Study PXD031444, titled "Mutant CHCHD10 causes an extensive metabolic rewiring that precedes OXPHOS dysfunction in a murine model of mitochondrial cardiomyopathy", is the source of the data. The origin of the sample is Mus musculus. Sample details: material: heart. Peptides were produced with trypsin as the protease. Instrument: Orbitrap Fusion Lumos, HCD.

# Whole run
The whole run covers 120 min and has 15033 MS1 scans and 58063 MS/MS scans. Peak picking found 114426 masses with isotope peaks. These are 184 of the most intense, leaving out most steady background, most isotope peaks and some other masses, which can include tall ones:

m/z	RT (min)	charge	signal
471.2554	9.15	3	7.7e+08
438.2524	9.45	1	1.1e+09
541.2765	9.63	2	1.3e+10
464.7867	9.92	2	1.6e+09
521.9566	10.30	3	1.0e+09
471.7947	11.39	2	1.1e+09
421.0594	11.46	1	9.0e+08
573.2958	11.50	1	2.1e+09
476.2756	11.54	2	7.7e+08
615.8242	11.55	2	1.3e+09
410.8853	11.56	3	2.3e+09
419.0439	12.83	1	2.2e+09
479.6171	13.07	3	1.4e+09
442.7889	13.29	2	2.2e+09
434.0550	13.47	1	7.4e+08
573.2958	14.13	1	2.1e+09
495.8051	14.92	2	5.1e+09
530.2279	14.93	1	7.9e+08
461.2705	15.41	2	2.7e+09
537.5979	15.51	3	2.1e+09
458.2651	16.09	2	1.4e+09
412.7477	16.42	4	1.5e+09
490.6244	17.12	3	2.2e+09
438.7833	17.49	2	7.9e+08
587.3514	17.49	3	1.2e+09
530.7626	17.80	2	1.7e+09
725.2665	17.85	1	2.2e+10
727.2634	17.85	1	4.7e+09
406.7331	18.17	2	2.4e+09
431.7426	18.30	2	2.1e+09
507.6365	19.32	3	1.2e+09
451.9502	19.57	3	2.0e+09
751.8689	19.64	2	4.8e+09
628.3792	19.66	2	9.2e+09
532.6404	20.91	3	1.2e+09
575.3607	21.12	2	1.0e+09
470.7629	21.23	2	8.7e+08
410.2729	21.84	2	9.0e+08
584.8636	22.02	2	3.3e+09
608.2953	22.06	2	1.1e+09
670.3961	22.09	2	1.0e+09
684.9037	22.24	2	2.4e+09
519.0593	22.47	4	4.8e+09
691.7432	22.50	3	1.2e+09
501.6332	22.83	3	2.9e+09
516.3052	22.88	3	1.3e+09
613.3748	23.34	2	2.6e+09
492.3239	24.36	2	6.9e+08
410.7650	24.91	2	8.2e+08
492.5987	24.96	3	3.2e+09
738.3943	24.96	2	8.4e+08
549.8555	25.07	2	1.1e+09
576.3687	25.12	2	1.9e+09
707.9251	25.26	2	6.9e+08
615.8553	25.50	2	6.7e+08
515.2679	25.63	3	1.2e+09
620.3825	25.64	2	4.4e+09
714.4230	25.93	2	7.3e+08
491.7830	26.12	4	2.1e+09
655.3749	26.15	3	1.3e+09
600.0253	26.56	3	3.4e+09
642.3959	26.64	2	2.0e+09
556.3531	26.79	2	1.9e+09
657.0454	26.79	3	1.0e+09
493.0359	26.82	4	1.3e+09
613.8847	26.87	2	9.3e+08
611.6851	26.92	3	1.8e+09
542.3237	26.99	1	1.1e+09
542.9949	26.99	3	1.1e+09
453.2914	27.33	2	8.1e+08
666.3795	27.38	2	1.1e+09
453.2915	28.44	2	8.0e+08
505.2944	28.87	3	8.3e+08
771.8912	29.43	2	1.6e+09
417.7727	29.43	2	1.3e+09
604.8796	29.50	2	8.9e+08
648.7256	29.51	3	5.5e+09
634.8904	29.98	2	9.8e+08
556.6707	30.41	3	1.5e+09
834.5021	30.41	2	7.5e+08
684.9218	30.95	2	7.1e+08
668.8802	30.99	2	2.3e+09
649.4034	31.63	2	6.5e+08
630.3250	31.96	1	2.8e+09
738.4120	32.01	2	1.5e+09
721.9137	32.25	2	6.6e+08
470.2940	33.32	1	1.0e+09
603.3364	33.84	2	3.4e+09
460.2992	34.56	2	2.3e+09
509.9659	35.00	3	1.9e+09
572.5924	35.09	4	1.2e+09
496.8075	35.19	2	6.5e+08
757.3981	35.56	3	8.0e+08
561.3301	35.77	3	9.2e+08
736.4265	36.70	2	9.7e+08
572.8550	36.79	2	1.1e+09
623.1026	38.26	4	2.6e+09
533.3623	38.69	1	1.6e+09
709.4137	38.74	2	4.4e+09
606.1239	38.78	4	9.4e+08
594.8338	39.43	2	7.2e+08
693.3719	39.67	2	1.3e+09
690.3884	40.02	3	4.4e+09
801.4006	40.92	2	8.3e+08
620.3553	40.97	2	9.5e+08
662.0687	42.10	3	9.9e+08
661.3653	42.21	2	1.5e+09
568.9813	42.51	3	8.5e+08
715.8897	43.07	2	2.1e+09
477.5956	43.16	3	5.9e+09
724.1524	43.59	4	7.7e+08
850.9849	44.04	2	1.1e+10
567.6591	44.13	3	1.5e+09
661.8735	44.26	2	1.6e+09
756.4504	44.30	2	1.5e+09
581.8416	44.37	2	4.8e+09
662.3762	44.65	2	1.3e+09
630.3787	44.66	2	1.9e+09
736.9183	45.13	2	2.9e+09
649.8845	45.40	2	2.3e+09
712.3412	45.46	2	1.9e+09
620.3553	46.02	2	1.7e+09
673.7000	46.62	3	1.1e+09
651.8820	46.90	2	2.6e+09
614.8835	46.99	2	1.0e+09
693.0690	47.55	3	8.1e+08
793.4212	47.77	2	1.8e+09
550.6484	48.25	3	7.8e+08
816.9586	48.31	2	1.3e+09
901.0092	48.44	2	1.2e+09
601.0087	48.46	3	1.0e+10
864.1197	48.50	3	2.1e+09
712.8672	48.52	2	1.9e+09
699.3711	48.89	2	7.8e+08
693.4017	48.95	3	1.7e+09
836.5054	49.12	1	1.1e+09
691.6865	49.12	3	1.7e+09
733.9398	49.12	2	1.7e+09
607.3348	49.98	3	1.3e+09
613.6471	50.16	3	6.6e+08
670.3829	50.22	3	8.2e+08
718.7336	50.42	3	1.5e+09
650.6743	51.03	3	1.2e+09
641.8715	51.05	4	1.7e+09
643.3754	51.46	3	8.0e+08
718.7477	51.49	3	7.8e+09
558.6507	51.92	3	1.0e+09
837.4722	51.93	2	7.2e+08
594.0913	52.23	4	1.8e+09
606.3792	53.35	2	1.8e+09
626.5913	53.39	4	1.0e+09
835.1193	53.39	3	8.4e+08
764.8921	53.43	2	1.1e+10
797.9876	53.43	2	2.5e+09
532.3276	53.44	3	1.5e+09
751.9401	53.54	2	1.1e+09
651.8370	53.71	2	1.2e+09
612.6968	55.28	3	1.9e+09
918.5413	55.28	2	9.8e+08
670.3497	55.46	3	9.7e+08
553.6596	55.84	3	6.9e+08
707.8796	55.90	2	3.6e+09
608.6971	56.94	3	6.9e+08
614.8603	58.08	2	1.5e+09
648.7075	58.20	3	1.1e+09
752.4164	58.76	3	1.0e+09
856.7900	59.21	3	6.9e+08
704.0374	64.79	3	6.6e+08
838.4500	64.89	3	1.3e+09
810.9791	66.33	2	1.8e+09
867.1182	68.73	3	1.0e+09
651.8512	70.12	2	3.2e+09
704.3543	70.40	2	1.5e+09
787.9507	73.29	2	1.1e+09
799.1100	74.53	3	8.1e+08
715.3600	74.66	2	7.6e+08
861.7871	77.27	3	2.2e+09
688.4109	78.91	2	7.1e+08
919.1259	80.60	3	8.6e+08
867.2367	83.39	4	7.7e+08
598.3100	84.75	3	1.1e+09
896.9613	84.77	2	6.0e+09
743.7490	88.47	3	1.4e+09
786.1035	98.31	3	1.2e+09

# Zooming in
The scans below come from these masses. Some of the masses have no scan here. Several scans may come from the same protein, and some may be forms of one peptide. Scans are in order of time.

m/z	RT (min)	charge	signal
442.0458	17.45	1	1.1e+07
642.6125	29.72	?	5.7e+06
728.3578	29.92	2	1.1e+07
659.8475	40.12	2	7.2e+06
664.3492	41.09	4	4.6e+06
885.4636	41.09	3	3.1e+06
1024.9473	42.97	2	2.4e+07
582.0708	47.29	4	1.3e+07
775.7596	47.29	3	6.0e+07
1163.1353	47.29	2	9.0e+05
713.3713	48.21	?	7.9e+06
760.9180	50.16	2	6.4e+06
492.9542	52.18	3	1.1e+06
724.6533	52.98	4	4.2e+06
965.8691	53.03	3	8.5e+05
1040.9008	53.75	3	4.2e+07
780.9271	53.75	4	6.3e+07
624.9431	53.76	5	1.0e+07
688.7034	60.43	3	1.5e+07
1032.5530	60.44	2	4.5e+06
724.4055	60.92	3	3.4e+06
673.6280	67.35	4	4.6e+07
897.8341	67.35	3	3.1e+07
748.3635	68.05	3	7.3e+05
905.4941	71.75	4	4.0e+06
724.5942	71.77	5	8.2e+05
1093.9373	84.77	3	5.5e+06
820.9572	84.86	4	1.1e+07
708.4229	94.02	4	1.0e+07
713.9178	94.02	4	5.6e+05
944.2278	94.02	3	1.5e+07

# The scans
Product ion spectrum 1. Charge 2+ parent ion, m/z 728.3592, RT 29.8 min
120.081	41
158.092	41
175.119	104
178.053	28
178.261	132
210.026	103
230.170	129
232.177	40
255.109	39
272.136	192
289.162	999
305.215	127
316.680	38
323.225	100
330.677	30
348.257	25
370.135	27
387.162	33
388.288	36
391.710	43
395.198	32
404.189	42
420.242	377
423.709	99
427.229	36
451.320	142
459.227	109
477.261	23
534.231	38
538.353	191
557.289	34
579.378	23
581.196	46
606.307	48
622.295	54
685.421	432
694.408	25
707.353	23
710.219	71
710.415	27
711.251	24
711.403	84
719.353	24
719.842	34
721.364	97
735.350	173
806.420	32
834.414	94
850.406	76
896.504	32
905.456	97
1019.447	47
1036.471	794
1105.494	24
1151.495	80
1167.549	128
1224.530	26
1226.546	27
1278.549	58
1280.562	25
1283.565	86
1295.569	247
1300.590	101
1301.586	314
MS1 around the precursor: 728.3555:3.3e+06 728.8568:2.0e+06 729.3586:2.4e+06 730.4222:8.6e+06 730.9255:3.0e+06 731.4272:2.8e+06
Fragment matches:
ion	m/z
y1 +R	175.119
y2 +N	289.162
y3 +D	404.189
y5 +AF	622.295
y6 +V	721.364
y7 +E	850.406
y9 +GE	1036.471
b1 +(tmtpro)-N(deam)	420.242
b2 +G	477.261
b3 +E	606.307
b4 +E	735.350
b5 +V	834.414
b6 +A	905.456
b8 +FD	1167.549
y1-NH3	158.092
y2-NH3	272.136
y3-NH3	387.162
y4-NH3	534.231
y9-NH3	1019.447
a4	707.353
a5	806.420
p-H2O++	719.353
p-NH3++	719.842
imm F	120.081
cleaved tag	305.215
Proposed peptide: (tmtpro)-N(deam)GEEVAFDNR
Assignment confidence: 99%

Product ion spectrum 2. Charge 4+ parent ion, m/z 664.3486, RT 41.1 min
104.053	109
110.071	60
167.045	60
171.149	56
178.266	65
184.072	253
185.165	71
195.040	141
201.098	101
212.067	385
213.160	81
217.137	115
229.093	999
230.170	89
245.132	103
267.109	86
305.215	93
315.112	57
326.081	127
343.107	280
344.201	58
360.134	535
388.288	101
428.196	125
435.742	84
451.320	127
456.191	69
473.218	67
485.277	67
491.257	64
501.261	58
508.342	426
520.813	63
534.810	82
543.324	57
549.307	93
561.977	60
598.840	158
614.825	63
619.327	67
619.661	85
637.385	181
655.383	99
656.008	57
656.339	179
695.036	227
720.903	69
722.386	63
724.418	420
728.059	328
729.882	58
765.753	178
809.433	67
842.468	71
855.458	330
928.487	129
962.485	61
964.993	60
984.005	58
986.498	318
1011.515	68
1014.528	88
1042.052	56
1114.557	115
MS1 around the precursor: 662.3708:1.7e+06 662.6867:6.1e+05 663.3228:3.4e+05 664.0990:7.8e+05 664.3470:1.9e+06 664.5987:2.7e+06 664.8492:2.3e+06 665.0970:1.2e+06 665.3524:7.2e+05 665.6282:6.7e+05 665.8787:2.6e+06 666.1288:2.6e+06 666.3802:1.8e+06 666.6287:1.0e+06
Fragment matches:
ion	m/z
y1 +K(tmtpro)	451.320
y2 +G	508.342
y3 +E	637.385
y4 +S	724.418
y5 +M	855.458
y6 +M	986.498
y7 +Q	1114.557
y9++ +K(tmtpro)H	842.468
y9+++	561.977
y11++ +GD	928.487
y11+++	619.327
y13++ +VQ	1042.052
y13+++	695.036
y14+++ +V	728.059
y15+++ +I	765.753
y16+++ +M	809.433
b2 +NN	229.093
b3 +M	360.134
b4 +I	473.218
y12-NH3++	984.005
b2-NH3	212.067
b3-NH3	343.107
b4-NH3	456.191
a2	201.098
int. IV-CO	185.165
int. IV	213.160
int. MI-CO	217.137
int. MI	245.132
int. MIV	344.201
imm M	104.053
imm H	110.071
cleaved tag	305.215
y11+++ iso1	619.661
Proposed peptide: NNMIVVQGDK(tmtpro)HQMMSEGK(tmtpro)
Assignment confidence: 99%

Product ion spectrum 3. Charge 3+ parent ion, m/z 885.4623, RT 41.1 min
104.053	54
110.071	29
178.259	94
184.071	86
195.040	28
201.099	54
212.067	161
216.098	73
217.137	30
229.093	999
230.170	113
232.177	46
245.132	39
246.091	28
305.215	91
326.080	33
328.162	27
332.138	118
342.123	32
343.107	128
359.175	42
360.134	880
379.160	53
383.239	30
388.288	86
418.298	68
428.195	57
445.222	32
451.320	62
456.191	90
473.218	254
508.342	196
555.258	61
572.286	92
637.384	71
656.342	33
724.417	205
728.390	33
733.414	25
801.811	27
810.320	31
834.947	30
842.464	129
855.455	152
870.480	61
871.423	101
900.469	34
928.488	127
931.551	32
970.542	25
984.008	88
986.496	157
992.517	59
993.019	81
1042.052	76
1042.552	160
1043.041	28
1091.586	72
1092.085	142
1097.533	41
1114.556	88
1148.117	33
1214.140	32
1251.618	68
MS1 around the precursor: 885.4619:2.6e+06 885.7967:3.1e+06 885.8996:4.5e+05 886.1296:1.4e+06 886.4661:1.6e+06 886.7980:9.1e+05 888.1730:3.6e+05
Same neutral mass as scan 2, in a different charge state and at about the same time. Shared peaks include scan 2's y3, y4, y5, y6, y7, y9++, y11++ and y13++.
Fragment matches:
ion	m/z
y1 +K(tmtpro)	451.320
y2 +G	508.342
y3 +E	637.384
y4 +S	724.417
y5 +M	855.455
y6 +M	986.496
y7 +Q	1114.556
y8 +H	1251.618
y9++ +K(tmtpro)	842.464
y11++ +GD	928.488
y12++ +Q	992.517
y13++ +V	1042.052
y14++ +V	1091.586
y15++ +I	1148.117
b2 +NN	229.093
b3 +M	360.134
b4 +I	473.218
b5 +V	572.286
b12++	834.947
b13++ +M	900.469
y7-NH3	1097.533
y12-NH3++	984.008
b2-NH3	212.067
b3-H2O	342.123
b3-NH3	343.107
b4-NH3	456.191
b5-NH3	555.258
a2	201.099
a3	332.138
a4	445.222
int. MI-CO	217.137
int. MI	245.132
int. NM	246.091
int. NMI	359.175
int. QGDK(tmtpro)	733.414
imm M	104.053
imm H	110.071
cleaved tag	305.215
y12++ iso1	993.019
y13++ iso1	1042.552
y14++ iso1	1092.085
Proposed peptide: NNMIVVQGDK(tmtpro)HQMMSEGK(tmtpro)
Assignment confidence: 99%

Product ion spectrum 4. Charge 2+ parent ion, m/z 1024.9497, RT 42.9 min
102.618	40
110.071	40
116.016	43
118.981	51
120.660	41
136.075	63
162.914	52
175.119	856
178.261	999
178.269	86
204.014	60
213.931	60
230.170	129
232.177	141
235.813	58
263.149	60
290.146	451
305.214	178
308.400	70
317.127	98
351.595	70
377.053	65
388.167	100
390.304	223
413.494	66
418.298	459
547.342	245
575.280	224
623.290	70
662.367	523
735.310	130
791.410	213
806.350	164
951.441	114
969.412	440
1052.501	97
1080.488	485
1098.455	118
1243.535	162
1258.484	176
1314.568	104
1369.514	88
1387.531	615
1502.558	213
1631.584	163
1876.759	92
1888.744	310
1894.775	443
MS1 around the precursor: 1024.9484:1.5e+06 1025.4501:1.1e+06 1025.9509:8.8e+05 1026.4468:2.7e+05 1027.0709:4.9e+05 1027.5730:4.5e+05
Fragment matches:
ion	m/z
y1 +R	175.119
y2 +D	290.146
y5 +GVE	575.280
y6 +C(cam)	735.310
y7 +A	806.350
y8 +Y	969.412
y9 +E	1098.455
y10 +C(cam)	1258.484
y11 +E	1387.531
y12 +D	1502.558
y13 +E	1631.584
b1 +(tmtpro)-L	418.298
b2 +E	547.342
b3 +D	662.367
b4 +E	791.410
b5 +C(cam)	951.441
b6 +E	1080.488
b7 +Y	1243.535
y11-H2O	1369.514
a1	390.304
int. C(cam)GV	317.127
int. AC(cam)GV	388.167
imm Y	136.075
cleaved tag	305.214
Proposed peptide: (tmtpro)-LEDEC(cam)EYAC(cam)GVEDR
Assignment confidence: 99%

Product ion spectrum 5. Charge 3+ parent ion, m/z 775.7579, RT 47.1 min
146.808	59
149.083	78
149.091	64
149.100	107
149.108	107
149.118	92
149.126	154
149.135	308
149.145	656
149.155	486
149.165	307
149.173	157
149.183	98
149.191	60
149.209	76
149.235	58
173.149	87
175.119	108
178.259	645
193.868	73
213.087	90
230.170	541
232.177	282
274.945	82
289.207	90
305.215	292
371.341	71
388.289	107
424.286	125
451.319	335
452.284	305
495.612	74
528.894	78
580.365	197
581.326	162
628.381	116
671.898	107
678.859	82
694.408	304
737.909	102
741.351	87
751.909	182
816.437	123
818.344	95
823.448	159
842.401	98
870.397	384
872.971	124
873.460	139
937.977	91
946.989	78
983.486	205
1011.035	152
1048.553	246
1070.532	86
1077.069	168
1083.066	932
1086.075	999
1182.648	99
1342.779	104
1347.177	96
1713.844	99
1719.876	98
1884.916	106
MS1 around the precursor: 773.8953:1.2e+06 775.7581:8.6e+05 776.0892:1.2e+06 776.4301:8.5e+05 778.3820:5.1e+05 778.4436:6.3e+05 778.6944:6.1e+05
Fragment matches:
ion	m/z
y1 +K(tmtpro)	451.319
y2 +E	580.365
y3 +N	694.408
y4 +E	823.448
y5++ +K(tmtpro)	628.381
y6 +S	1342.779
y6++	671.898
y9++ +C(cam)EI	872.971
b1 +(tmtpro)-F	452.284
b2 +E	581.326
b3 +C(cam)	741.351
b4 +E	870.397
b5 +I	983.486
b6 +S	1070.532
b7++ +K(tmtpro)	751.909
b8++ +E	816.437
b9++ +N	873.460
b10++ +E	937.977
a1	424.286
a4	842.401
cleaved tag	305.215
Proposed peptide: (tmtpro)-FEC(cam)EISK(tmtpro)ENEK(tmtpro)
Assignment confidence: 99%

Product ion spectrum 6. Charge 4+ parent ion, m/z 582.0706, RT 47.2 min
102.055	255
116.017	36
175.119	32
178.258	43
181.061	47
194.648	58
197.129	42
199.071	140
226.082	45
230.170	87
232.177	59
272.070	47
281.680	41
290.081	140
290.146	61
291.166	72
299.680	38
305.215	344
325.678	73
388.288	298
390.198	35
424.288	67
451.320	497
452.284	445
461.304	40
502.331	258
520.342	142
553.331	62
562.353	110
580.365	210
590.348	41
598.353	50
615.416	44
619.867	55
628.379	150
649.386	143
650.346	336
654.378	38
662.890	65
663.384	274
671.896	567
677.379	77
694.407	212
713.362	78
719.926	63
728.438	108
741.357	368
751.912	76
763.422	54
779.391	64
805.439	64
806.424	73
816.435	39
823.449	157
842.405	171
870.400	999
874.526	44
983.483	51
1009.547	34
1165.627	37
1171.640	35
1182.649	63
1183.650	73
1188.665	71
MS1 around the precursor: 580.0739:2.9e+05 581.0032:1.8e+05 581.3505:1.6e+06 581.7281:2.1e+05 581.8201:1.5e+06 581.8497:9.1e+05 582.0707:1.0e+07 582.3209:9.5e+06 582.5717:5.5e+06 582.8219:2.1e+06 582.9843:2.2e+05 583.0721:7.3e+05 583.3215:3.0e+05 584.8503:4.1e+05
Same neutral mass as scan 5, at another charge and at about the same time. Recurring here: scan 5's b7++, b8++, y1, y2, y3, y4, y5++ and y6++.
Fragment matches:
ion	m/z
y1 +K(tmtpro)	451.320
y2 +E	580.365
y3 +N	694.407
y4 +E	823.449
y5++ +K(tmtpro)	628.379
y6++ +S	671.896
y7++ +I	728.438
b1 +(tmtpro)-F	452.284
b3 +EC(cam)	741.357
b4 +E	870.400
b5 +I	983.483
b7++ +SK(tmtpro)	751.912
b8++ +E	816.435
y2-H2O	562.353
y2-H2O++	281.680
y3-NH3	677.379
y4-H2O	805.439
y4-NH3	806.424
y5-NH3++	619.867
y6-H2O++	662.890
y6-NH3++	663.384
y7-NH3++	719.926
a1	424.288
a2	553.331
a3	713.362
a4	842.405
int. EC(cam)-H2O	272.070
int. EC(cam)	290.081
int. SK(tmtpro)-H2O	502.331
int. SK(tmtpro)	520.342
int. SK(tmtpro)E	649.386
imm E	102.055
cleaved tag	305.215
Proposed peptide: (tmtpro)-FEC(cam)EISK(tmtpro)ENEK(tmtpro)
Assignment confidence: 99%

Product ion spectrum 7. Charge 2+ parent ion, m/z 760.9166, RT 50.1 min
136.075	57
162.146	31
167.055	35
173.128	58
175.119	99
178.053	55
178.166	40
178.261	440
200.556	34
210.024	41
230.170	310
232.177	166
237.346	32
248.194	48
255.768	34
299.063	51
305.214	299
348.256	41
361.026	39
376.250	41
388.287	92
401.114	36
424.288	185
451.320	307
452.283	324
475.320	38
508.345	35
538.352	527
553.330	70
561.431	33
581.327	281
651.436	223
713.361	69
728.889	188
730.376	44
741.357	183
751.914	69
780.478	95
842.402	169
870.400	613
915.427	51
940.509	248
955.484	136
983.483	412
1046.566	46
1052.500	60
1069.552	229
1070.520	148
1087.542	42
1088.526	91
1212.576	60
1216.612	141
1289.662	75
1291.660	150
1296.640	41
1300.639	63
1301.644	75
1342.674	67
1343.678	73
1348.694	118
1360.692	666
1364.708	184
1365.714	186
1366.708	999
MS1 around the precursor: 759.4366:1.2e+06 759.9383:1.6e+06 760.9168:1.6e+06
Against scan 5, this peptide measures about 804.43 Da lighter. Shared peaks include scan 5's b1, b2, b3, b4, b5, b6 and y1. Moved by the same mass: that scan's y6 to 538.352 (y2 here).
Fragment matches:
ion	m/z
y1 +K(tmtpro)	451.320
y2 +S	538.352
y3 +I	651.436
y4 +E	780.478
y5 +C(cam)	940.509
y6 +E	1069.552
b1 +(tmtpro)-F	452.283
b2 +E	581.327
b3 +C(cam)	741.357
b4 +E	870.400
b5 +I	983.483
b6 +S	1070.520
b6-H2O	1052.500
a1	424.288
a2	553.330
a3	713.361
a4	842.402
a5	955.484
p-H2O++	751.914
cleaved tag	305.214
Proposed peptide: (tmtpro)-FEC(cam)EISK(tmtpro)
Assignment confidence: 99%

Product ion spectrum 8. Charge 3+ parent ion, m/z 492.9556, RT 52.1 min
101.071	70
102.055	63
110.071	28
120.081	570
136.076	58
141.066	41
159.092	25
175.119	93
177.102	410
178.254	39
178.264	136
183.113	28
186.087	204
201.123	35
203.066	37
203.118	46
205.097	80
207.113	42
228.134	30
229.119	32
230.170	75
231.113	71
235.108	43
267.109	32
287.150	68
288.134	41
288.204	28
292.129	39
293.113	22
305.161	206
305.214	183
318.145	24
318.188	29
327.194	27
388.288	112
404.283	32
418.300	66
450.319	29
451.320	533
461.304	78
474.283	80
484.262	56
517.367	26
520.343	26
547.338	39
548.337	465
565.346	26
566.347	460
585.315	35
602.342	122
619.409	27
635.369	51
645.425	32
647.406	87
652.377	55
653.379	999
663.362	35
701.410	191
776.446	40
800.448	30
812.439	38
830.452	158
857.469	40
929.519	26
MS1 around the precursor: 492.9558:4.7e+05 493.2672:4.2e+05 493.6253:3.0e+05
Fragment matches:
ion	m/z
y1 +R	175.119
y2 +L	288.204
y3 +W	474.283
y4 +Q	602.342
y5 +V	701.410
y6 +E	830.452
y7 +V	929.519
b2 +DK(tmtpro)	548.337
b3 +V	647.406
b4 +E	776.446
y4-NH3	585.315
y6-H2O	812.439
a2	520.343
a3	619.409
imm Q	101.071
imm E	102.055
imm W	159.092
cleaved tag	305.214
Proposed peptide: DK(tmtpro)VEVQWLR
Assignment confidence: 99%

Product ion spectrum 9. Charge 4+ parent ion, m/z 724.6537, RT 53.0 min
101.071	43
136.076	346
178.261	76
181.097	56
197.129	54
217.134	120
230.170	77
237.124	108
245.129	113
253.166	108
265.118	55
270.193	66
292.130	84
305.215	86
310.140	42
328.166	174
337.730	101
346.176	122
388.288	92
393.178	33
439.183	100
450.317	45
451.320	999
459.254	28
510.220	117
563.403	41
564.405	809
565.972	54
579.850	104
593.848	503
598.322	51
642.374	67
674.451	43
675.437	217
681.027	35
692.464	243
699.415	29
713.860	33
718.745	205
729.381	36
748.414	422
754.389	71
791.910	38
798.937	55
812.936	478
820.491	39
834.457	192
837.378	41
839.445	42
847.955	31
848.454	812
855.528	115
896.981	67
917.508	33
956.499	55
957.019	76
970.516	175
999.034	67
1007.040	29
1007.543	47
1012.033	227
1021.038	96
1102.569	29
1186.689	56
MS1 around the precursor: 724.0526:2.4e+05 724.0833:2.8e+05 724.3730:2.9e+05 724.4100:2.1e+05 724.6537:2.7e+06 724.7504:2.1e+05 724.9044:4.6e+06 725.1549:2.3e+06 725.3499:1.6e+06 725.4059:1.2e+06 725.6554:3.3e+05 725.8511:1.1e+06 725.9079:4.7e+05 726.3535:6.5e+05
Fragment matches:
ion	m/z
y1 +K(tmtpro)	451.320
y2 +L	564.405
y3 +Q	692.464
y4 +Y	855.528
b2 +LR	270.193
b8	754.389
b9 +K(tmtpro)	1186.689
b9++	593.848
b10++ +P	642.374
b12++ +PD	748.414
b13++ +E	812.936
b14++ +A	848.454
b14+++	565.972
b15++ +P	896.981
b15+++	598.322
b16++ +F	970.516
b17++ +T	1021.038
b17+++	681.027
b18++ +Y	1102.569
y3-H2O	674.451
y3-NH3	675.437
b2-NH3	253.166
b14-H2O++	839.445
b17-H2O++	1012.033
int. PF-CO	217.134
int. TY-CO	237.124
int. PF	245.129
int. TY	265.118
int. YQ	292.130
int. PPD	310.140
int. PFT-H2O	328.166
int. PFT	346.176
int. TYQ	393.178
int. PPDE	439.183
int. PPDEA	510.220
imm Q	101.071
imm Y	136.076
cleaved tag	305.215
Proposed peptide: LRPGSGGEK(tmtpro)PPDEAPFTYQLK(tmtpro)
Assignment confidence: 99%

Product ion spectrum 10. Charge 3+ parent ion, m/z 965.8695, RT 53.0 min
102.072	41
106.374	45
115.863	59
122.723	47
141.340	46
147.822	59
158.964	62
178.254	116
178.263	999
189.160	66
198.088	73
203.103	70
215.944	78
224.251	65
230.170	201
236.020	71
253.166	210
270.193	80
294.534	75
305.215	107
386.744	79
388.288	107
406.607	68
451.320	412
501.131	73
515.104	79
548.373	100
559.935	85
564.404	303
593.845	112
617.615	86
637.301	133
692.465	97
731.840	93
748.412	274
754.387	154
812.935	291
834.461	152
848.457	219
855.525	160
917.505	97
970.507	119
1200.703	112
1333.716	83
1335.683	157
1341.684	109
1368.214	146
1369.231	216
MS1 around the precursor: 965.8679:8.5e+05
Same neutral mass as scan 9, at another charge and at about the same time. Shared peaks include scan 9's b12++, b13++, b14++, b16++, y1, y2, y3 and y4.
Fragment matches:
ion	m/z
y1 +K(tmtpro)	451.320
y2 +L	564.404
y3 +Q	692.465
y4 +Y	855.525
y7 +PFT	1200.703
b2 +LR	270.193
b8	754.387
b9++ +K(tmtpro)	593.845
b12++ +PPD	748.412
b13++ +E	812.935
b14++ +A	848.457
b16++ +PF	970.507
b2-NH3	253.166
int. PFTYQ	637.301
cleaved tag	305.215
Proposed peptide: LRPGSGGEK(tmtpro)PPDEAPFTYQLK(tmtpro)
Assignment confidence: 99%

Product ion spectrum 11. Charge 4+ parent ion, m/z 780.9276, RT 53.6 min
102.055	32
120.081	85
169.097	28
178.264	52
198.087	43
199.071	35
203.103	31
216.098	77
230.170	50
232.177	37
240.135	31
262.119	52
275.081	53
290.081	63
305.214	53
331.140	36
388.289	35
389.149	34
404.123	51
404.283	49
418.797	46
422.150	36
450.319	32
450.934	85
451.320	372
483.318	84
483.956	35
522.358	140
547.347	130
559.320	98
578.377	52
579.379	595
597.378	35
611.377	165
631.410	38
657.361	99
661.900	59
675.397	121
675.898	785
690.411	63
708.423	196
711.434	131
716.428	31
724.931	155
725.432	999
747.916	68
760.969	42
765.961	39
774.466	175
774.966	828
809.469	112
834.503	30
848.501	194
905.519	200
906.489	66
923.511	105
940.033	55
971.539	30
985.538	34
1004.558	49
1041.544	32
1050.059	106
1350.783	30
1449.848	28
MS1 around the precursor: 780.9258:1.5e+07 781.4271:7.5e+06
Fragment matches:
ion	m/z
y1 +K(tmtpro)	451.320
y2 +A	522.358
y3 +G	579.379
y4 +E	708.423
y5 +T	809.469
y6 +N	923.511
b1 +(tmtpro)-V	404.283
b2++ +K(tmtpro)	418.797
b3++ +E	483.318
b4++ +Q	547.347
b5++ +Q	611.377
b6 +E	1350.783
b6++	675.898
b7 +V	1449.848
b7++	725.432
b8++ +V	774.966
b9++ +F	848.501
b10++ +N	905.519
b11++ +C(cam)	985.538
b12++ +E	1050.059
y4-H2O	690.411
b7-H2O++	716.428
b8-H2O++	765.961
b12-NH3++	1041.544
int. NT-H2O	198.087
int. NT	216.098
int. FN	262.119
int. NC(cam)	275.081
int. C(cam)E	290.081
int. C(cam)EV	389.149
int. NC(cam)E	404.123
int. FNC(cam)	422.150
imm E	102.055
imm F	120.081
cleaved tag	305.214
Proposed peptide: (tmtpro)-VK(tmtpro)EQQEVVFNC(cam)EVNTEGAK(tmtpro)
Assignment confidence: 99%

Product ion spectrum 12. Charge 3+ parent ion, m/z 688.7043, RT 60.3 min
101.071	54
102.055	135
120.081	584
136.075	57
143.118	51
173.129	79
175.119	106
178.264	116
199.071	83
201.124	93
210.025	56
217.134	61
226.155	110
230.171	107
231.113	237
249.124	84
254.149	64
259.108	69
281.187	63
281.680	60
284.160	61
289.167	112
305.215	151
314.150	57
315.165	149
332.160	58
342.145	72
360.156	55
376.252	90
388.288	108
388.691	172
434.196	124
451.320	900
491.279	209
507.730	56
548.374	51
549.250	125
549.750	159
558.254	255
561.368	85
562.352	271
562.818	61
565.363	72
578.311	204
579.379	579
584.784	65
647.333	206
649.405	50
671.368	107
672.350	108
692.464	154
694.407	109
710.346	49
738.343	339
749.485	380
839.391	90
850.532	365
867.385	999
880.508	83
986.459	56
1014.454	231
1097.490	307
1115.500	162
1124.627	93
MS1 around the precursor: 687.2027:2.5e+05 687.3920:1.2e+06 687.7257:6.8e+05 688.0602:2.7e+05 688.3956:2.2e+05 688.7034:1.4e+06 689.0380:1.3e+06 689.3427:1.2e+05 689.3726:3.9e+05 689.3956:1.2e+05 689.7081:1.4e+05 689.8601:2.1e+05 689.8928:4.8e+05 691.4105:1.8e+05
Fragment matches:
ion	m/z
y1 +K(tmtpro)	451.320
y2 +Q	579.379
y3 +L	692.464
y4 +G	749.485
y5 +T	850.532
b1 +(tmtpro)-A	376.252
b2 +D	491.279
b3 +S	578.311
b4 +C(cam)	738.343
b5 +E	867.385
b6 +F	1014.454
b7 +T	1115.500
y2-H2O	561.368
y2-NH3	562.352
y2-NH3++	281.680
b7-H2O	1097.490
a4	710.346
a5	839.391
a6	986.459
int. TV-CO	173.129
int. TV	201.124
int. FT-H2O	231.113
int. FT	249.124
imm Q	101.071
imm E	102.055
imm F	120.081
cleaved tag	305.215
Proposed peptide: (tmtpro)-ADSC(cam)EFTVTGLQK(tmtpro)
Assignment confidence: 99%

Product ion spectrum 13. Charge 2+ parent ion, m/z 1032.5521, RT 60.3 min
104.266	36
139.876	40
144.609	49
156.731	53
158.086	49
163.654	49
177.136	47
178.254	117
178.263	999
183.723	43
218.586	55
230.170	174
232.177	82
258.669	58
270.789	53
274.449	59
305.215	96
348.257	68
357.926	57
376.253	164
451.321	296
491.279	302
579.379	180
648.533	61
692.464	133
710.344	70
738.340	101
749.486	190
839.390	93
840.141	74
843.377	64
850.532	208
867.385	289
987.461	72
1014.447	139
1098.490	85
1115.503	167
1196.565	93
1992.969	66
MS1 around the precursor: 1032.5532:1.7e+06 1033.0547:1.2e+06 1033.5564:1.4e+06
The same neutral mass as scan 12, at another charge and at about the same time. Shared peaks include scan 12's b5, b6, b7, y1, y2, y3, y4 and y5.
Fragment matches:
ion	m/z
y1 +K(tmtpro)	451.321
y2 +Q	579.379
y3 +L	692.464
y4 +G	749.486
y5 +T	850.532
b1 +(tmtpro)-A	376.253
b2 +D	491.279
b4 +SC(cam)	738.340
b5 +E	867.385
b6 +F	1014.447
b7 +T	1115.503
b8-H2O	1196.565
a1	348.257
a4	710.344
a5	839.390
cleaved tag	305.215
Proposed peptide: (tmtpro)-ADSC(cam)EFTVTGLQK(tmtpro)
Assignment confidence: 99%

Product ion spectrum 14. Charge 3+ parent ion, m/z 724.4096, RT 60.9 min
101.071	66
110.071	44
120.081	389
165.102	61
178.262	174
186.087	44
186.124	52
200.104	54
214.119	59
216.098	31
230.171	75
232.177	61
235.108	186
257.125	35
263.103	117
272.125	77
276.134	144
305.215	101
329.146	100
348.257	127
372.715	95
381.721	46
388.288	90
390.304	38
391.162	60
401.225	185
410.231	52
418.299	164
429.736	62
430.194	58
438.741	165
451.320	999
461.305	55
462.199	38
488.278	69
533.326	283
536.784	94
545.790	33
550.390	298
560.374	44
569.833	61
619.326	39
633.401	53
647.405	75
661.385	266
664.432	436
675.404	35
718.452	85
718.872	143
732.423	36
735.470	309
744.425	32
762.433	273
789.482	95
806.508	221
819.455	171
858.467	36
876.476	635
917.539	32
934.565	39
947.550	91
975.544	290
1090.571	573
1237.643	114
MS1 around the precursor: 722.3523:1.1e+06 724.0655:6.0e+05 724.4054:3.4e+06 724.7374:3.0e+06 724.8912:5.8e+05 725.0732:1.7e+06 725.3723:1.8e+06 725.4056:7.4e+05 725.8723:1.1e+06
Fragment matches:
ion	m/z
y1 +K(tmtpro)	451.320
y2 +V	550.390
y3 +N	664.432
y4 +A	735.470
y5 +A	806.508
y6 +Q	934.565
b1 +(tmtpro)-L	418.299
b2 +D	533.326
b3 +Q	661.385
b4 +T	762.433
b5 +G	819.455
b6 +G	876.476
b7 +V	975.544
b8 +D	1090.571
b9 +F	1237.643
y3-NH3	647.405
y5-NH3	789.482
y6-NH3	917.539
b4-H2O	744.425
b6-H2O	858.467
a1	390.304
a7	947.550
int. AN	186.087
int. NV-CO	186.124
int. QA	200.104
int. NV	214.119
int. TGG	216.098
int. DF-CO	235.108
int. AAN	257.125
int. DF	263.103
int. GVD	272.125
int. FQ	276.134
int. GGVD	329.146
int. DFQ	391.162
int. DFQA	462.199
imm Q	101.071
imm F	120.081
cleaved tag	305.215
Proposed peptide: (tmtpro)-LDQTGGVDFQAANVK(tmtpro)
Assignment confidence: 90%

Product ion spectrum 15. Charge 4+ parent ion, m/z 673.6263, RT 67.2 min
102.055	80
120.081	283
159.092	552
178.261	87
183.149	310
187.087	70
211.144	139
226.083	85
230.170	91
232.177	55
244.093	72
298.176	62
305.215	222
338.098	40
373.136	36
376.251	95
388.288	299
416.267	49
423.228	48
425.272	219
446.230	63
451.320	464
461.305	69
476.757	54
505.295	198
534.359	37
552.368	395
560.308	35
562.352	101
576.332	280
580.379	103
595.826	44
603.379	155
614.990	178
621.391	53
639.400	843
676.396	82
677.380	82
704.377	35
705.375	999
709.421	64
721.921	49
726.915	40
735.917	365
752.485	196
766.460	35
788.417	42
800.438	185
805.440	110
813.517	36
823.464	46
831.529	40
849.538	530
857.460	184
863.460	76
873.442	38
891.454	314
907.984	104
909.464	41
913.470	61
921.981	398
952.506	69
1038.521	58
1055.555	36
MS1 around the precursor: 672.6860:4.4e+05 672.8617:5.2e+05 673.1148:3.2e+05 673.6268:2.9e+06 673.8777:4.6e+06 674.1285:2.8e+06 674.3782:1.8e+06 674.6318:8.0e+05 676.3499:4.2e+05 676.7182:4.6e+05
Fragment matches:
ion	m/z
y1 +K(tmtpro)	451.320
y2 +T	552.368
y3 +S	639.400
y4 +L	752.485
y5 +P	849.538
y5++	425.272
b1 +(tmtpro)-A	376.251
b2 +E	505.295
b3 +A	576.332
b4 +E	705.375
b5 +W	891.454
b6 +F	1038.521
b7++ +K(tmtpro)	735.917
b8++ +E	800.438
b9++ +N	857.460
b10++ +E	921.981
y2-H2O	534.359
y3-H2O	621.391
y5-H2O	831.529
y5-H2O++	416.267
b5-H2O	873.442
b7-H2O++	726.915
b10-NH3++	913.470
a4	677.380
a5	863.460
int. PL-CO	183.149
int. PL	211.144
int. EN-H2O	226.083
int. EN	244.093
int. PLS	298.176
int. ENE	373.136
int. K(tmtpro)E	562.352
int. FK(tmtpro)	580.379
int. K(tmtpro)EN	676.396
int. FK(tmtpro)E	709.421
int. WFK(tmtpro)	766.460
int. K(tmtpro)ENE	805.440
int. FK(tmtpro)EN	823.464
imm E	102.055
imm F	120.081
imm W	159.092
cleaved tag	305.215
Proposed peptide: (tmtpro)-AEAEWFK(tmtpro)ENEPLSTK(tmtpro)
Assignment confidence: 99%

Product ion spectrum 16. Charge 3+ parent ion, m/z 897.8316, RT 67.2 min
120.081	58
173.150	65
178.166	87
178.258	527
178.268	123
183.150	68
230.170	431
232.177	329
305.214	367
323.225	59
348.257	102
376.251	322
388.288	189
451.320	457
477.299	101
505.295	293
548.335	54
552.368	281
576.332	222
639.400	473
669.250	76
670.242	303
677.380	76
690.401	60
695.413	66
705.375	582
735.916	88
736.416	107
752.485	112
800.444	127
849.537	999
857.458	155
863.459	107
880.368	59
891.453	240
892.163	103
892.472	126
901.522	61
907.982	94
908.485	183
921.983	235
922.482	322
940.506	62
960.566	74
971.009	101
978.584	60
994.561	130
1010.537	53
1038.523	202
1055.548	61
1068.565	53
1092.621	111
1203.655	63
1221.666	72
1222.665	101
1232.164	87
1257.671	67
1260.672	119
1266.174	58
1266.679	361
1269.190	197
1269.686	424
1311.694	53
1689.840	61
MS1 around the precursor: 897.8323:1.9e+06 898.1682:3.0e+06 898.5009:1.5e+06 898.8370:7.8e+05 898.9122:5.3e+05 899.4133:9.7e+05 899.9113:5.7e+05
The same neutral mass as scan 15, in a different charge state and at about the same time. Recurring here: scan 15's b8++, b9++, b10++, y1, y2, y3, y4 and y5.
Fragment matches:
ion	m/z
y1 +K(tmtpro)	451.320
y2 +T	552.368
y3 +S	639.400
y4 +L	752.485
y5 +P	849.537
y6 +E	978.584
y7 +N	1092.621
y8 +E	1221.666
b1 +(tmtpro)-A	376.251
b2 +E	505.295
b3 +A	576.332
b4 +E	705.375
b5 +W	891.453
b6 +F	1038.523
b7++ +K(tmtpro)	735.916
b8++ +E	800.444
b9++ +N	857.458
b10++ +E	921.983
y6-H2O	960.566
y8-H2O	1203.655
a1	348.257
a2	477.299
a3	548.335
a4	677.380
a5	863.459
p-NH3+++	892.163
imm F	120.081
cleaved tag	305.214
b7++ iso1	736.416
b10++ iso1	922.482
y8 iso1	1222.665
Proposed peptide: (tmtpro)-AEAEWFK(tmtpro)ENEPLSTK(tmtpro)
Assignment confidence: 99%

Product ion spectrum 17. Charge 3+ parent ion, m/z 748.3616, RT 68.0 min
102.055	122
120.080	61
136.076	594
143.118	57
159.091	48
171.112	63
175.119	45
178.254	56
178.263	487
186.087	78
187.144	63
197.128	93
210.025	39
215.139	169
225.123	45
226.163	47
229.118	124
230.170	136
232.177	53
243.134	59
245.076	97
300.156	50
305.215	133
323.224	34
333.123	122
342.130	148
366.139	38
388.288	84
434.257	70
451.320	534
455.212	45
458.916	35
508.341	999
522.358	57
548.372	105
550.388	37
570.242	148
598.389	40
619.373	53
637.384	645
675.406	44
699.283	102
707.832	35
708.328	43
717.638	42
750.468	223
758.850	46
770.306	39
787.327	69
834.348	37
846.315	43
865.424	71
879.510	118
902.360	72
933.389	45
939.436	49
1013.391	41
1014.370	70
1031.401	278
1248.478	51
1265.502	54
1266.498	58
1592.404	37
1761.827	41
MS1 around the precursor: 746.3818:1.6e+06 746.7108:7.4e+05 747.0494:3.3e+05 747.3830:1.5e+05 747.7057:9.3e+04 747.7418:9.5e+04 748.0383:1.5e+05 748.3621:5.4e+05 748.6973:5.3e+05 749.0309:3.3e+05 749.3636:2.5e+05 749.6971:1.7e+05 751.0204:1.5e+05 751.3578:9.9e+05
Fragment matches:
ion	m/z
y1 +K(tmtpro)	451.320
y1++	226.163
y2 +G	508.341
y3 +E	637.384
y4 +I	750.468
y5 +E	879.510
b2 +NA	186.087
b3 +M(ox)	333.123
b7	787.327
b8 +D	902.360
b9 +E	1031.401
b11 +YA	1265.502
y3-H2O	619.373
b7-NH3	770.306
b9-H2O	1013.391
b9-NH3	1014.370
b11-NH3	1248.478
int. AV-CO	143.118
int. AV	171.112
int. EI-CO	215.139
int. EI-H2O	225.123
int. DI	229.118
int. EI	243.134
int. ED	245.076
int. AVE	300.156
int. PED	342.130
int. PEDI	455.212
int. PEDID	570.242
int. PEDIDE	699.283
imm E	102.055
imm Y	136.076
cleaved tag	305.215
b11 iso1	1266.498
Proposed peptide: NAM(ox)PEDIDEYAVEIEGK(tmtpro)
Assignment confidence: 99%

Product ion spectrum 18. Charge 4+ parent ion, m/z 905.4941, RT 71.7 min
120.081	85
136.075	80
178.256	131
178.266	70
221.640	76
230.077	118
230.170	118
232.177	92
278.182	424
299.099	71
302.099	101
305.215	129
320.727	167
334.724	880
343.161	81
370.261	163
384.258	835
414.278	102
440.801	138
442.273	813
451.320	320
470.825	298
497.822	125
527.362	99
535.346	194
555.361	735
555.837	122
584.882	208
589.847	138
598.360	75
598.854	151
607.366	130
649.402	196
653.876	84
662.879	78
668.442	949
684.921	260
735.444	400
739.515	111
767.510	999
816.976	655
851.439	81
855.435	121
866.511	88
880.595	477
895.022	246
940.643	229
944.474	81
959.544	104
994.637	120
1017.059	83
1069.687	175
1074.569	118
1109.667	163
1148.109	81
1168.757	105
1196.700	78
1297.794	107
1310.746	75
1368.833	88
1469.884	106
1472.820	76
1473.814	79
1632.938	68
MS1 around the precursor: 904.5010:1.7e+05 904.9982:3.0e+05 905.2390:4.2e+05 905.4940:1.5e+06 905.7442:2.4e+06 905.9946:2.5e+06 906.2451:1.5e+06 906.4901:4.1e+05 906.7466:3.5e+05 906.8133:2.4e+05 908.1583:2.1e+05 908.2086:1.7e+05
Fragment matches:
ion	m/z
y1 +K(tmtpro)	451.320
y3 +GK(tmtpro)	940.643
y3++	470.825
y4 +E	1069.687
y4++	535.346
y5 +V	1168.757
y5++	584.882
y6 +E	1297.794
y6++	649.402
y7 +A	1368.833
y7++	684.921
y8 +T	1469.884
y8++	735.444
y9 +Y	1632.938
y9++	816.976
y10++ +V	866.511
y11++ +G	895.022
y12++ +E	959.544
y13++ +D	1017.059
y14++ +D	1074.569
y15++ +F	1148.109
b1 +(tmtpro)-H	442.273
b1++	221.640
b2 +I	555.361
b2++	278.182
b3 +L	668.442
b3++	334.724
b4 +V	767.510
b4++	384.258
b5 +I	880.595
b5++	440.801
b6 +N	994.637
b6++	497.822
b7 +D	1109.667
b8 +S	1196.700
b8++	598.854
b9++ +Q	662.879
b12++ +FDD	851.439
b14++ +EG	944.474
b8-H2O++	589.847
b9-H2O++	653.876
a1	414.278
a2	527.362
a4	739.515
int. ND	230.077
int. DEG	302.099
int. IND	343.161
imm F	120.081
imm Y	136.075
cleaved tag	305.215
Proposed peptide: (tmtpro)-HILVINDSQFDDEGVYTAEVEGK(tmtpro)K(tmtpro)
Assignment confidence: 99%

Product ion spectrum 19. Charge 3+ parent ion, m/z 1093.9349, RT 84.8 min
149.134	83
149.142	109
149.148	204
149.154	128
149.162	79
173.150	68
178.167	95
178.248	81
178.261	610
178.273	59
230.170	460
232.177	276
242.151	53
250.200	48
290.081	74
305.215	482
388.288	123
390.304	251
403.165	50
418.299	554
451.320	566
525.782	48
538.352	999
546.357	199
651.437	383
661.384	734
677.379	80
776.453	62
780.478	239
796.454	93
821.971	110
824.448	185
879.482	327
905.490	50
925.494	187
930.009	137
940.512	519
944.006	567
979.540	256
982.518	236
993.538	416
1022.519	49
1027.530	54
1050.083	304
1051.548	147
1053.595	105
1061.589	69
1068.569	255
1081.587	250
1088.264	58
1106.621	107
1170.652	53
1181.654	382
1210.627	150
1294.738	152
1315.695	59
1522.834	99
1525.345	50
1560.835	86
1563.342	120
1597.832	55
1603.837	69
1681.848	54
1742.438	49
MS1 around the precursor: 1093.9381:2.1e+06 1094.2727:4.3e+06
Fragment matches:
ion	m/z
y1 +K(tmtpro)	451.320
y2 +S	538.352
y3 +I	651.437
y4 +E	780.478
y5 +C(cam)	940.512
y6 +Q	1068.569
y7 +L	1181.654
y8 +I	1294.738
b1 +(tmtpro)-L	418.299
b2 +Q	546.357
b3 +D	661.384
b4 +Y	824.448
b5 +T	925.494
b6 +G	982.518
b7 +V	1081.587
b8 +E	1210.627
b9++ +K(tmtpro)	821.971
b10++ +D	879.482
b11++ +E	944.006
b12++ +V	993.538
b13++ +I	1050.083
b14++ +L	1106.621
b15++ +Q	1170.652
y6-NH3	1051.548
y6-H2O++	525.782
a1	390.304
a4	796.454
a7	1053.595
p-NH3+++	1088.264
int. LQ	242.151
int. C(cam)E	290.081
int. C(cam)EI	403.165
int. EK(tmtpro)D	677.379
int. VEK(tmtpro)D	776.453
cleaved tag	305.215
Proposed peptide: (tmtpro)-LQDYTGVEK(tmtpro)DEVILQC(cam)EISK(tmtpro)
Assignment confidence: 99%

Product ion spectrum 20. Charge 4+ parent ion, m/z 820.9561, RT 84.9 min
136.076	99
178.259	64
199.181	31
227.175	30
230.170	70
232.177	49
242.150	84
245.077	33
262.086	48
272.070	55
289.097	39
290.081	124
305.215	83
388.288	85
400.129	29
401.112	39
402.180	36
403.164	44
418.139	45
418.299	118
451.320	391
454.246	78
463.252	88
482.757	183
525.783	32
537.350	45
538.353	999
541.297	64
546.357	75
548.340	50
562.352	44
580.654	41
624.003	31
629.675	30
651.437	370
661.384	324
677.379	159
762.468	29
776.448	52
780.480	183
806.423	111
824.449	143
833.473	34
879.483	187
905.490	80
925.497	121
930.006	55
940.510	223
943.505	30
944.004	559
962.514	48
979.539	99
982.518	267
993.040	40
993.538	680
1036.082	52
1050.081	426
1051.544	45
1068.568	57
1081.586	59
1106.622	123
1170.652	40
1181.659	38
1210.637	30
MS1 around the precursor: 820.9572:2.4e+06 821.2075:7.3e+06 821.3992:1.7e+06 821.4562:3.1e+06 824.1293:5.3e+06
Fragment matches:
ion	m/z
y1 +K(tmtpro)	451.320
y2 +S	538.353
y3 +I	651.437
y4 +E	780.480
y5 +C(cam)	940.510
y6 +Q	1068.568
y7 +L	1181.659
b1 +(tmtpro)-L	418.299
b2 +Q	546.357
b3 +D	661.384
b4 +Y	824.449
b5 +T	925.497
b6 +G	982.518
b7 +V	1081.586
b8 +E	1210.637
b10++ +K(tmtpro)D	879.483
b11++ +E	944.004
b12++ +V	993.538
b13++ +I	1050.081
b14++ +L	1106.622
b15++ +Q	1170.652
y4-H2O	762.468
y6-NH3	1051.544
y6-H2O++	525.783
int. IL-CO	199.181
int. IL	227.175
int. LQ	242.150
int. DE	245.077
int. C(cam)E-CO	262.086
int. C(cam)E-H2O	272.070
int. QC(cam)	289.097
int. C(cam)E	290.081
int. QC(cam)E-H2O	400.129
int. LQC(cam)	402.180
int. C(cam)EI	403.164
int. QC(cam)E	418.139
int. K(tmtpro)D	548.340
int. EK(tmtpro)	562.352
int. EK(tmtpro)D	677.379
int. VEK(tmtpro)D	776.448
int. EK(tmtpro)DE	806.423
imm Y	136.076
cleaved tag	305.215
Proposed peptide: (tmtpro)-LQDYTGVEK(tmtpro)DEVILQC(cam)EISK(tmtpro) isolated at M+1
Assignment confidence: 99%

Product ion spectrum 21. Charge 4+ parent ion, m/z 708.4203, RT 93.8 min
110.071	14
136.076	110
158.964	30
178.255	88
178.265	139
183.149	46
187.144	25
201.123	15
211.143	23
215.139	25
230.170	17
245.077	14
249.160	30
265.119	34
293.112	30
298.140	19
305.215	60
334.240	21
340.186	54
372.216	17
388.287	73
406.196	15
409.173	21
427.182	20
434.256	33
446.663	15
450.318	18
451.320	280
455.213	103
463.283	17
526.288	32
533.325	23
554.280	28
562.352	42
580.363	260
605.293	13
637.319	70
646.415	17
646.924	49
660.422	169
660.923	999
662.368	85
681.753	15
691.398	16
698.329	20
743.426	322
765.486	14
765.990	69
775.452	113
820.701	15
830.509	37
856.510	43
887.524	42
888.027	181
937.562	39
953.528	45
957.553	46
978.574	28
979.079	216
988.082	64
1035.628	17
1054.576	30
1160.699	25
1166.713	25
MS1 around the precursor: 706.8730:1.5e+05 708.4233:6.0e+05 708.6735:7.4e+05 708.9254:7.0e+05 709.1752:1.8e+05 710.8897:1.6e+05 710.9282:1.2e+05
Fragment matches:
ion	m/z
y1 +K(tmtpro)	451.320
y2 +E	580.363
y3 +Y	743.426
y3++	372.216
y4 +I	856.510
y5 +T	957.553
b1 +(tmtpro)-E	434.256
b2 +V	533.325
b3 +E	662.368
b4 +L	775.452
b6++ +LK(tmtpro)	660.923
b8++ +PI	765.990
b9++ +E	830.509
b10++ +D	888.027
b11++ +V	937.562
b12++ +T	988.082
y2-H2O	562.352
b12-H2O++	979.079
b13-H2O++	1035.628
int. PI-CO	183.149
int. TI-CO	187.144
int. VT	201.123
int. PI	211.143
int. TI	215.139
int. ED	245.077
int. YE-CO	265.119
int. YE	293.112
int. PIE	340.186
int. IYE	406.196
int. PIED	455.213
int. PIEDV	554.280
imm Y	136.076
cleaved tag	305.215
Proposed peptide: (tmtpro)-EVELLK(tmtpro)PIEDVTIYEK(tmtpro)
Assignment confidence: 99%

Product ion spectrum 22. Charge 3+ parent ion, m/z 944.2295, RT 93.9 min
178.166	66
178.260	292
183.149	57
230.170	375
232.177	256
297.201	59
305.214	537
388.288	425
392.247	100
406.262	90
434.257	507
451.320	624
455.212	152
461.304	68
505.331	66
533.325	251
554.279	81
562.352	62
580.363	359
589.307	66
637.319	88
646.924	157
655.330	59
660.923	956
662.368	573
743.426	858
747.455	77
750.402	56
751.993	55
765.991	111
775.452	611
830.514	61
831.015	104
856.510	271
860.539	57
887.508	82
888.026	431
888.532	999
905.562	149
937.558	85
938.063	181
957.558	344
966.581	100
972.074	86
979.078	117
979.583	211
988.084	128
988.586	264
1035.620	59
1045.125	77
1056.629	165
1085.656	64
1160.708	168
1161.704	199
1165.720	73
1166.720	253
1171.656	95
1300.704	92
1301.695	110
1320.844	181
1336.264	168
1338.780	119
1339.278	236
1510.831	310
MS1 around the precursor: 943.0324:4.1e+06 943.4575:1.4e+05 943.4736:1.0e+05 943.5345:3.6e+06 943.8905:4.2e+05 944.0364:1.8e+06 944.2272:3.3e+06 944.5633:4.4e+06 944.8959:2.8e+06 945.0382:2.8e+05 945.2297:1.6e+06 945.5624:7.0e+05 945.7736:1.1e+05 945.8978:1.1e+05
The same neutral mass as scan 21, in a different charge state and at about the same time. The peaks in common include scan 21's b10++, b11++, b12++, y1, y2, y3, y4 and y5.
Fragment matches:
ion	m/z
y1 +K(tmtpro)	451.320
y2 +E	580.363
y3 +Y	743.426
y4 +I	856.510
y5 +T	957.558
y6 +V	1056.629
y7 +D	1171.656
y8 +E	1300.704
y10 +PI	1510.831
y11++ +K(tmtpro)	972.074
b1 +(tmtpro)-E	434.257
b2 +V	533.325
b3 +E	662.368
b4 +L	775.452
b5 +L	888.532
b6 +K(tmtpro)	1320.844
b6++	660.923
b8++ +PI	765.991
b9++ +E	830.514
b10++ +D	888.026
b11++ +V	937.558
b12++ +T	988.084
y2-H2O	562.352
b12-H2O++	979.078
b13-H2O++	1035.620
a1	406.262
a2	505.331
a4	747.455
a5	860.539
int. PIED	455.212
int. PIEDV	554.279
int. PIEDVT	655.330
cleaved tag	305.214
b9++ iso1	831.015
b11++ iso1	938.063
b12-H2O++ iso1	979.583
b12++ iso1	988.586
Proposed peptide: (tmtpro)-EVELLK(tmtpro)PIEDVTIYEK(tmtpro)
Assignment confidence: 99%

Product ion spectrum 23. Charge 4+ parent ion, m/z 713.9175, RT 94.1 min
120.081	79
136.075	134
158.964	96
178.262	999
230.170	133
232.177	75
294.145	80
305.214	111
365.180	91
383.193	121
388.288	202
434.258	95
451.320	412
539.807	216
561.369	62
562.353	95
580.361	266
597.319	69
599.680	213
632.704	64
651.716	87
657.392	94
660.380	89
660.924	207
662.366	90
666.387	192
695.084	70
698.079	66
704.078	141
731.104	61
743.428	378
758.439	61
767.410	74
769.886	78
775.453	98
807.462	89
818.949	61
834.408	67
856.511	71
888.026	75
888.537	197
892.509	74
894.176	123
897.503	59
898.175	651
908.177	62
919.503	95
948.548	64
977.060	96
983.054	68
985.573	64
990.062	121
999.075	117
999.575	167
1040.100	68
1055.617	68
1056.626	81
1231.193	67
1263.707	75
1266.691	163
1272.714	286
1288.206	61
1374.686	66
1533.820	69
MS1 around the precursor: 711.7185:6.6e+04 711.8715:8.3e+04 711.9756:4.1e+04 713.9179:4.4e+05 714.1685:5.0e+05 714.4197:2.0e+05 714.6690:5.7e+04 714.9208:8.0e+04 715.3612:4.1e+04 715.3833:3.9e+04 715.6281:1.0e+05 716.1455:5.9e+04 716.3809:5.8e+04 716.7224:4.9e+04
Relative to scan 22, the neutral mass is about 21.97 Da heavier. Shared peaks include that scan's b4, b5, b6++, y1, y2, y3, y4 and y6. Moved by the same mass, divided by the ion's charge: that scan's b11++ to 948.548, b12++ to 999.075, y11++ to 983.054.
Fragment matches:
ion	m/z
y1 +K(tmtpro)	451.320
y2 +E	580.361
y3 +Y	743.428
y4 +I	856.511
y6 +VT	1056.626
y7++ +D(na)	597.319
y11++	983.054
y13+++ +LL	731.104
b1 +(tmtpro)-E	434.258
b3 +VE	662.366
b4 +L	775.453
b5 +L	888.537
b6++ +K(tmtpro)	660.924
b11++	948.548
b12++ +T	999.075
b13++ +I	1055.617
y2-H2O	562.353
b12-H2O++	990.062
imm Y	136.075
cleaved tag	305.214
b12++ iso1	999.575
Proposed peptide: (tmtpro)-EVELLK(tmtpro)PIEDVTIYEK(tmtpro) + a sodium ion in place of a proton (+21.982 Da) (site open)
Assignment confidence: 90%

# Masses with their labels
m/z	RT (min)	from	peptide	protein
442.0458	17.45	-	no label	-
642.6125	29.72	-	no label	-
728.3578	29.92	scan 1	(tmtpro)-N(deam)GEEVAFDNR	Ttn
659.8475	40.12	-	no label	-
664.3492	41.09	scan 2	NNMIVVQGDK(tmtpro)HQMMSEGK(tmtpro)	Ttn
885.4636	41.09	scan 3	NNMIVVQGDK(tmtpro)HQMMSEGK(tmtpro)	Ttn
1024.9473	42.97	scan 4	(tmtpro)-LEDEC(cam)EYAC(cam)GVEDR	Ttn
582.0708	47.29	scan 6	(tmtpro)-FEC(cam)EISK(tmtpro)ENEK(tmtpro)	Ttn
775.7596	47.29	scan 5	(tmtpro)-FEC(cam)EISK(tmtpro)ENEK(tmtpro)	Ttn
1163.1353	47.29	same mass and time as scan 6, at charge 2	(tmtpro)-FEC(cam)EISK(tmtpro)ENEK(tmtpro)	Ttn
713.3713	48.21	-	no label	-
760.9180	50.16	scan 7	(tmtpro)-FEC(cam)EISK(tmtpro)	Ttn
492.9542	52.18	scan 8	DK(tmtpro)VEVQWLR	Ttn
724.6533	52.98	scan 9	LRPGSGGEK(tmtpro)PPDEAPFTYQLK(tmtpro)	Ttn
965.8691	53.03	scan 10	LRPGSGGEK(tmtpro)PPDEAPFTYQLK(tmtpro)	Ttn
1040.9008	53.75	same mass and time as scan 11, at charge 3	(tmtpro)-VK(tmtpro)EQQEVVFNC(cam)EVNTEGAK(tmtpro)	Ttn
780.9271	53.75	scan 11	(tmtpro)-VK(tmtpro)EQQEVVFNC(cam)EVNTEGAK(tmtpro)	Ttn
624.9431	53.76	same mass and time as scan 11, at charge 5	(tmtpro)-VK(tmtpro)EQQEVVFNC(cam)EVNTEGAK(tmtpro)	Ttn
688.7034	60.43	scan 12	(tmtpro)-ADSC(cam)EFTVTGLQK(tmtpro)	Ttn
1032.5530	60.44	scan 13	(tmtpro)-ADSC(cam)EFTVTGLQK(tmtpro)	Ttn
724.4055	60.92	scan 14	(tmtpro)-LDQTGGVDFQAANVK(tmtpro)	Ttn
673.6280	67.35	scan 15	(tmtpro)-AEAEWFK(tmtpro)ENEPLSTK(tmtpro)	Ttn
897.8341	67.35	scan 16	(tmtpro)-AEAEWFK(tmtpro)ENEPLSTK(tmtpro)	Ttn
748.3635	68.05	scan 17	NAM(ox)PEDIDEYAVEIEGK(tmtpro)	Ttn
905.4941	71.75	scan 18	(tmtpro)-HILVINDSQFDDEGVYTAEVEGK(tmtpro)K(tmtpro)	Ttn
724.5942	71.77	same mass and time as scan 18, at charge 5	(tmtpro)-HILVINDSQFDDEGVYTAEVEGK(tmtpro)K(tmtpro)	Ttn
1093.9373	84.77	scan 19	(tmtpro)-LQDYTGVEK(tmtpro)DEVILQC(cam)EISK(tmtpro)	Ttn
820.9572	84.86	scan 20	(tmtpro)-LQDYTGVEK(tmtpro)DEVILQC(cam)EISK(tmtpro) isolated at M+1	Ttn
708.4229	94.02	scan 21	(tmtpro)-EVELLK(tmtpro)PIEDVTIYEK(tmtpro)	Ttn
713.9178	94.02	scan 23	(tmtpro)-EVELLK(tmtpro)PIEDVTIYEK(tmtpro) and a sodium ion in place of a proton (+21.982 Da), position not fixed by the fragments	Ttn
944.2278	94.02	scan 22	(tmtpro)-EVELLK(tmtpro)PIEDVTIYEK(tmtpro)	Ttn

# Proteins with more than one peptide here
- Scans 1, 2, 3, 4, 5, 6, 7, 8, 9, 10, 11, 12, 13, 14, 15, 16, 17, 18, 19, 20, 21, 22 and 23: 15 peptides of Titin (Ttn, A2ASS6). These scans cover residues 12880-12900, 13157-13173, 13185-13200, 13328-13351, 13813-13832, 13959-13973, 14182-14192, 14440-14458, 14558-14567, 14675-14688, 14727-14753, 14818-14832 and 14932-14944 of its 35213 residues.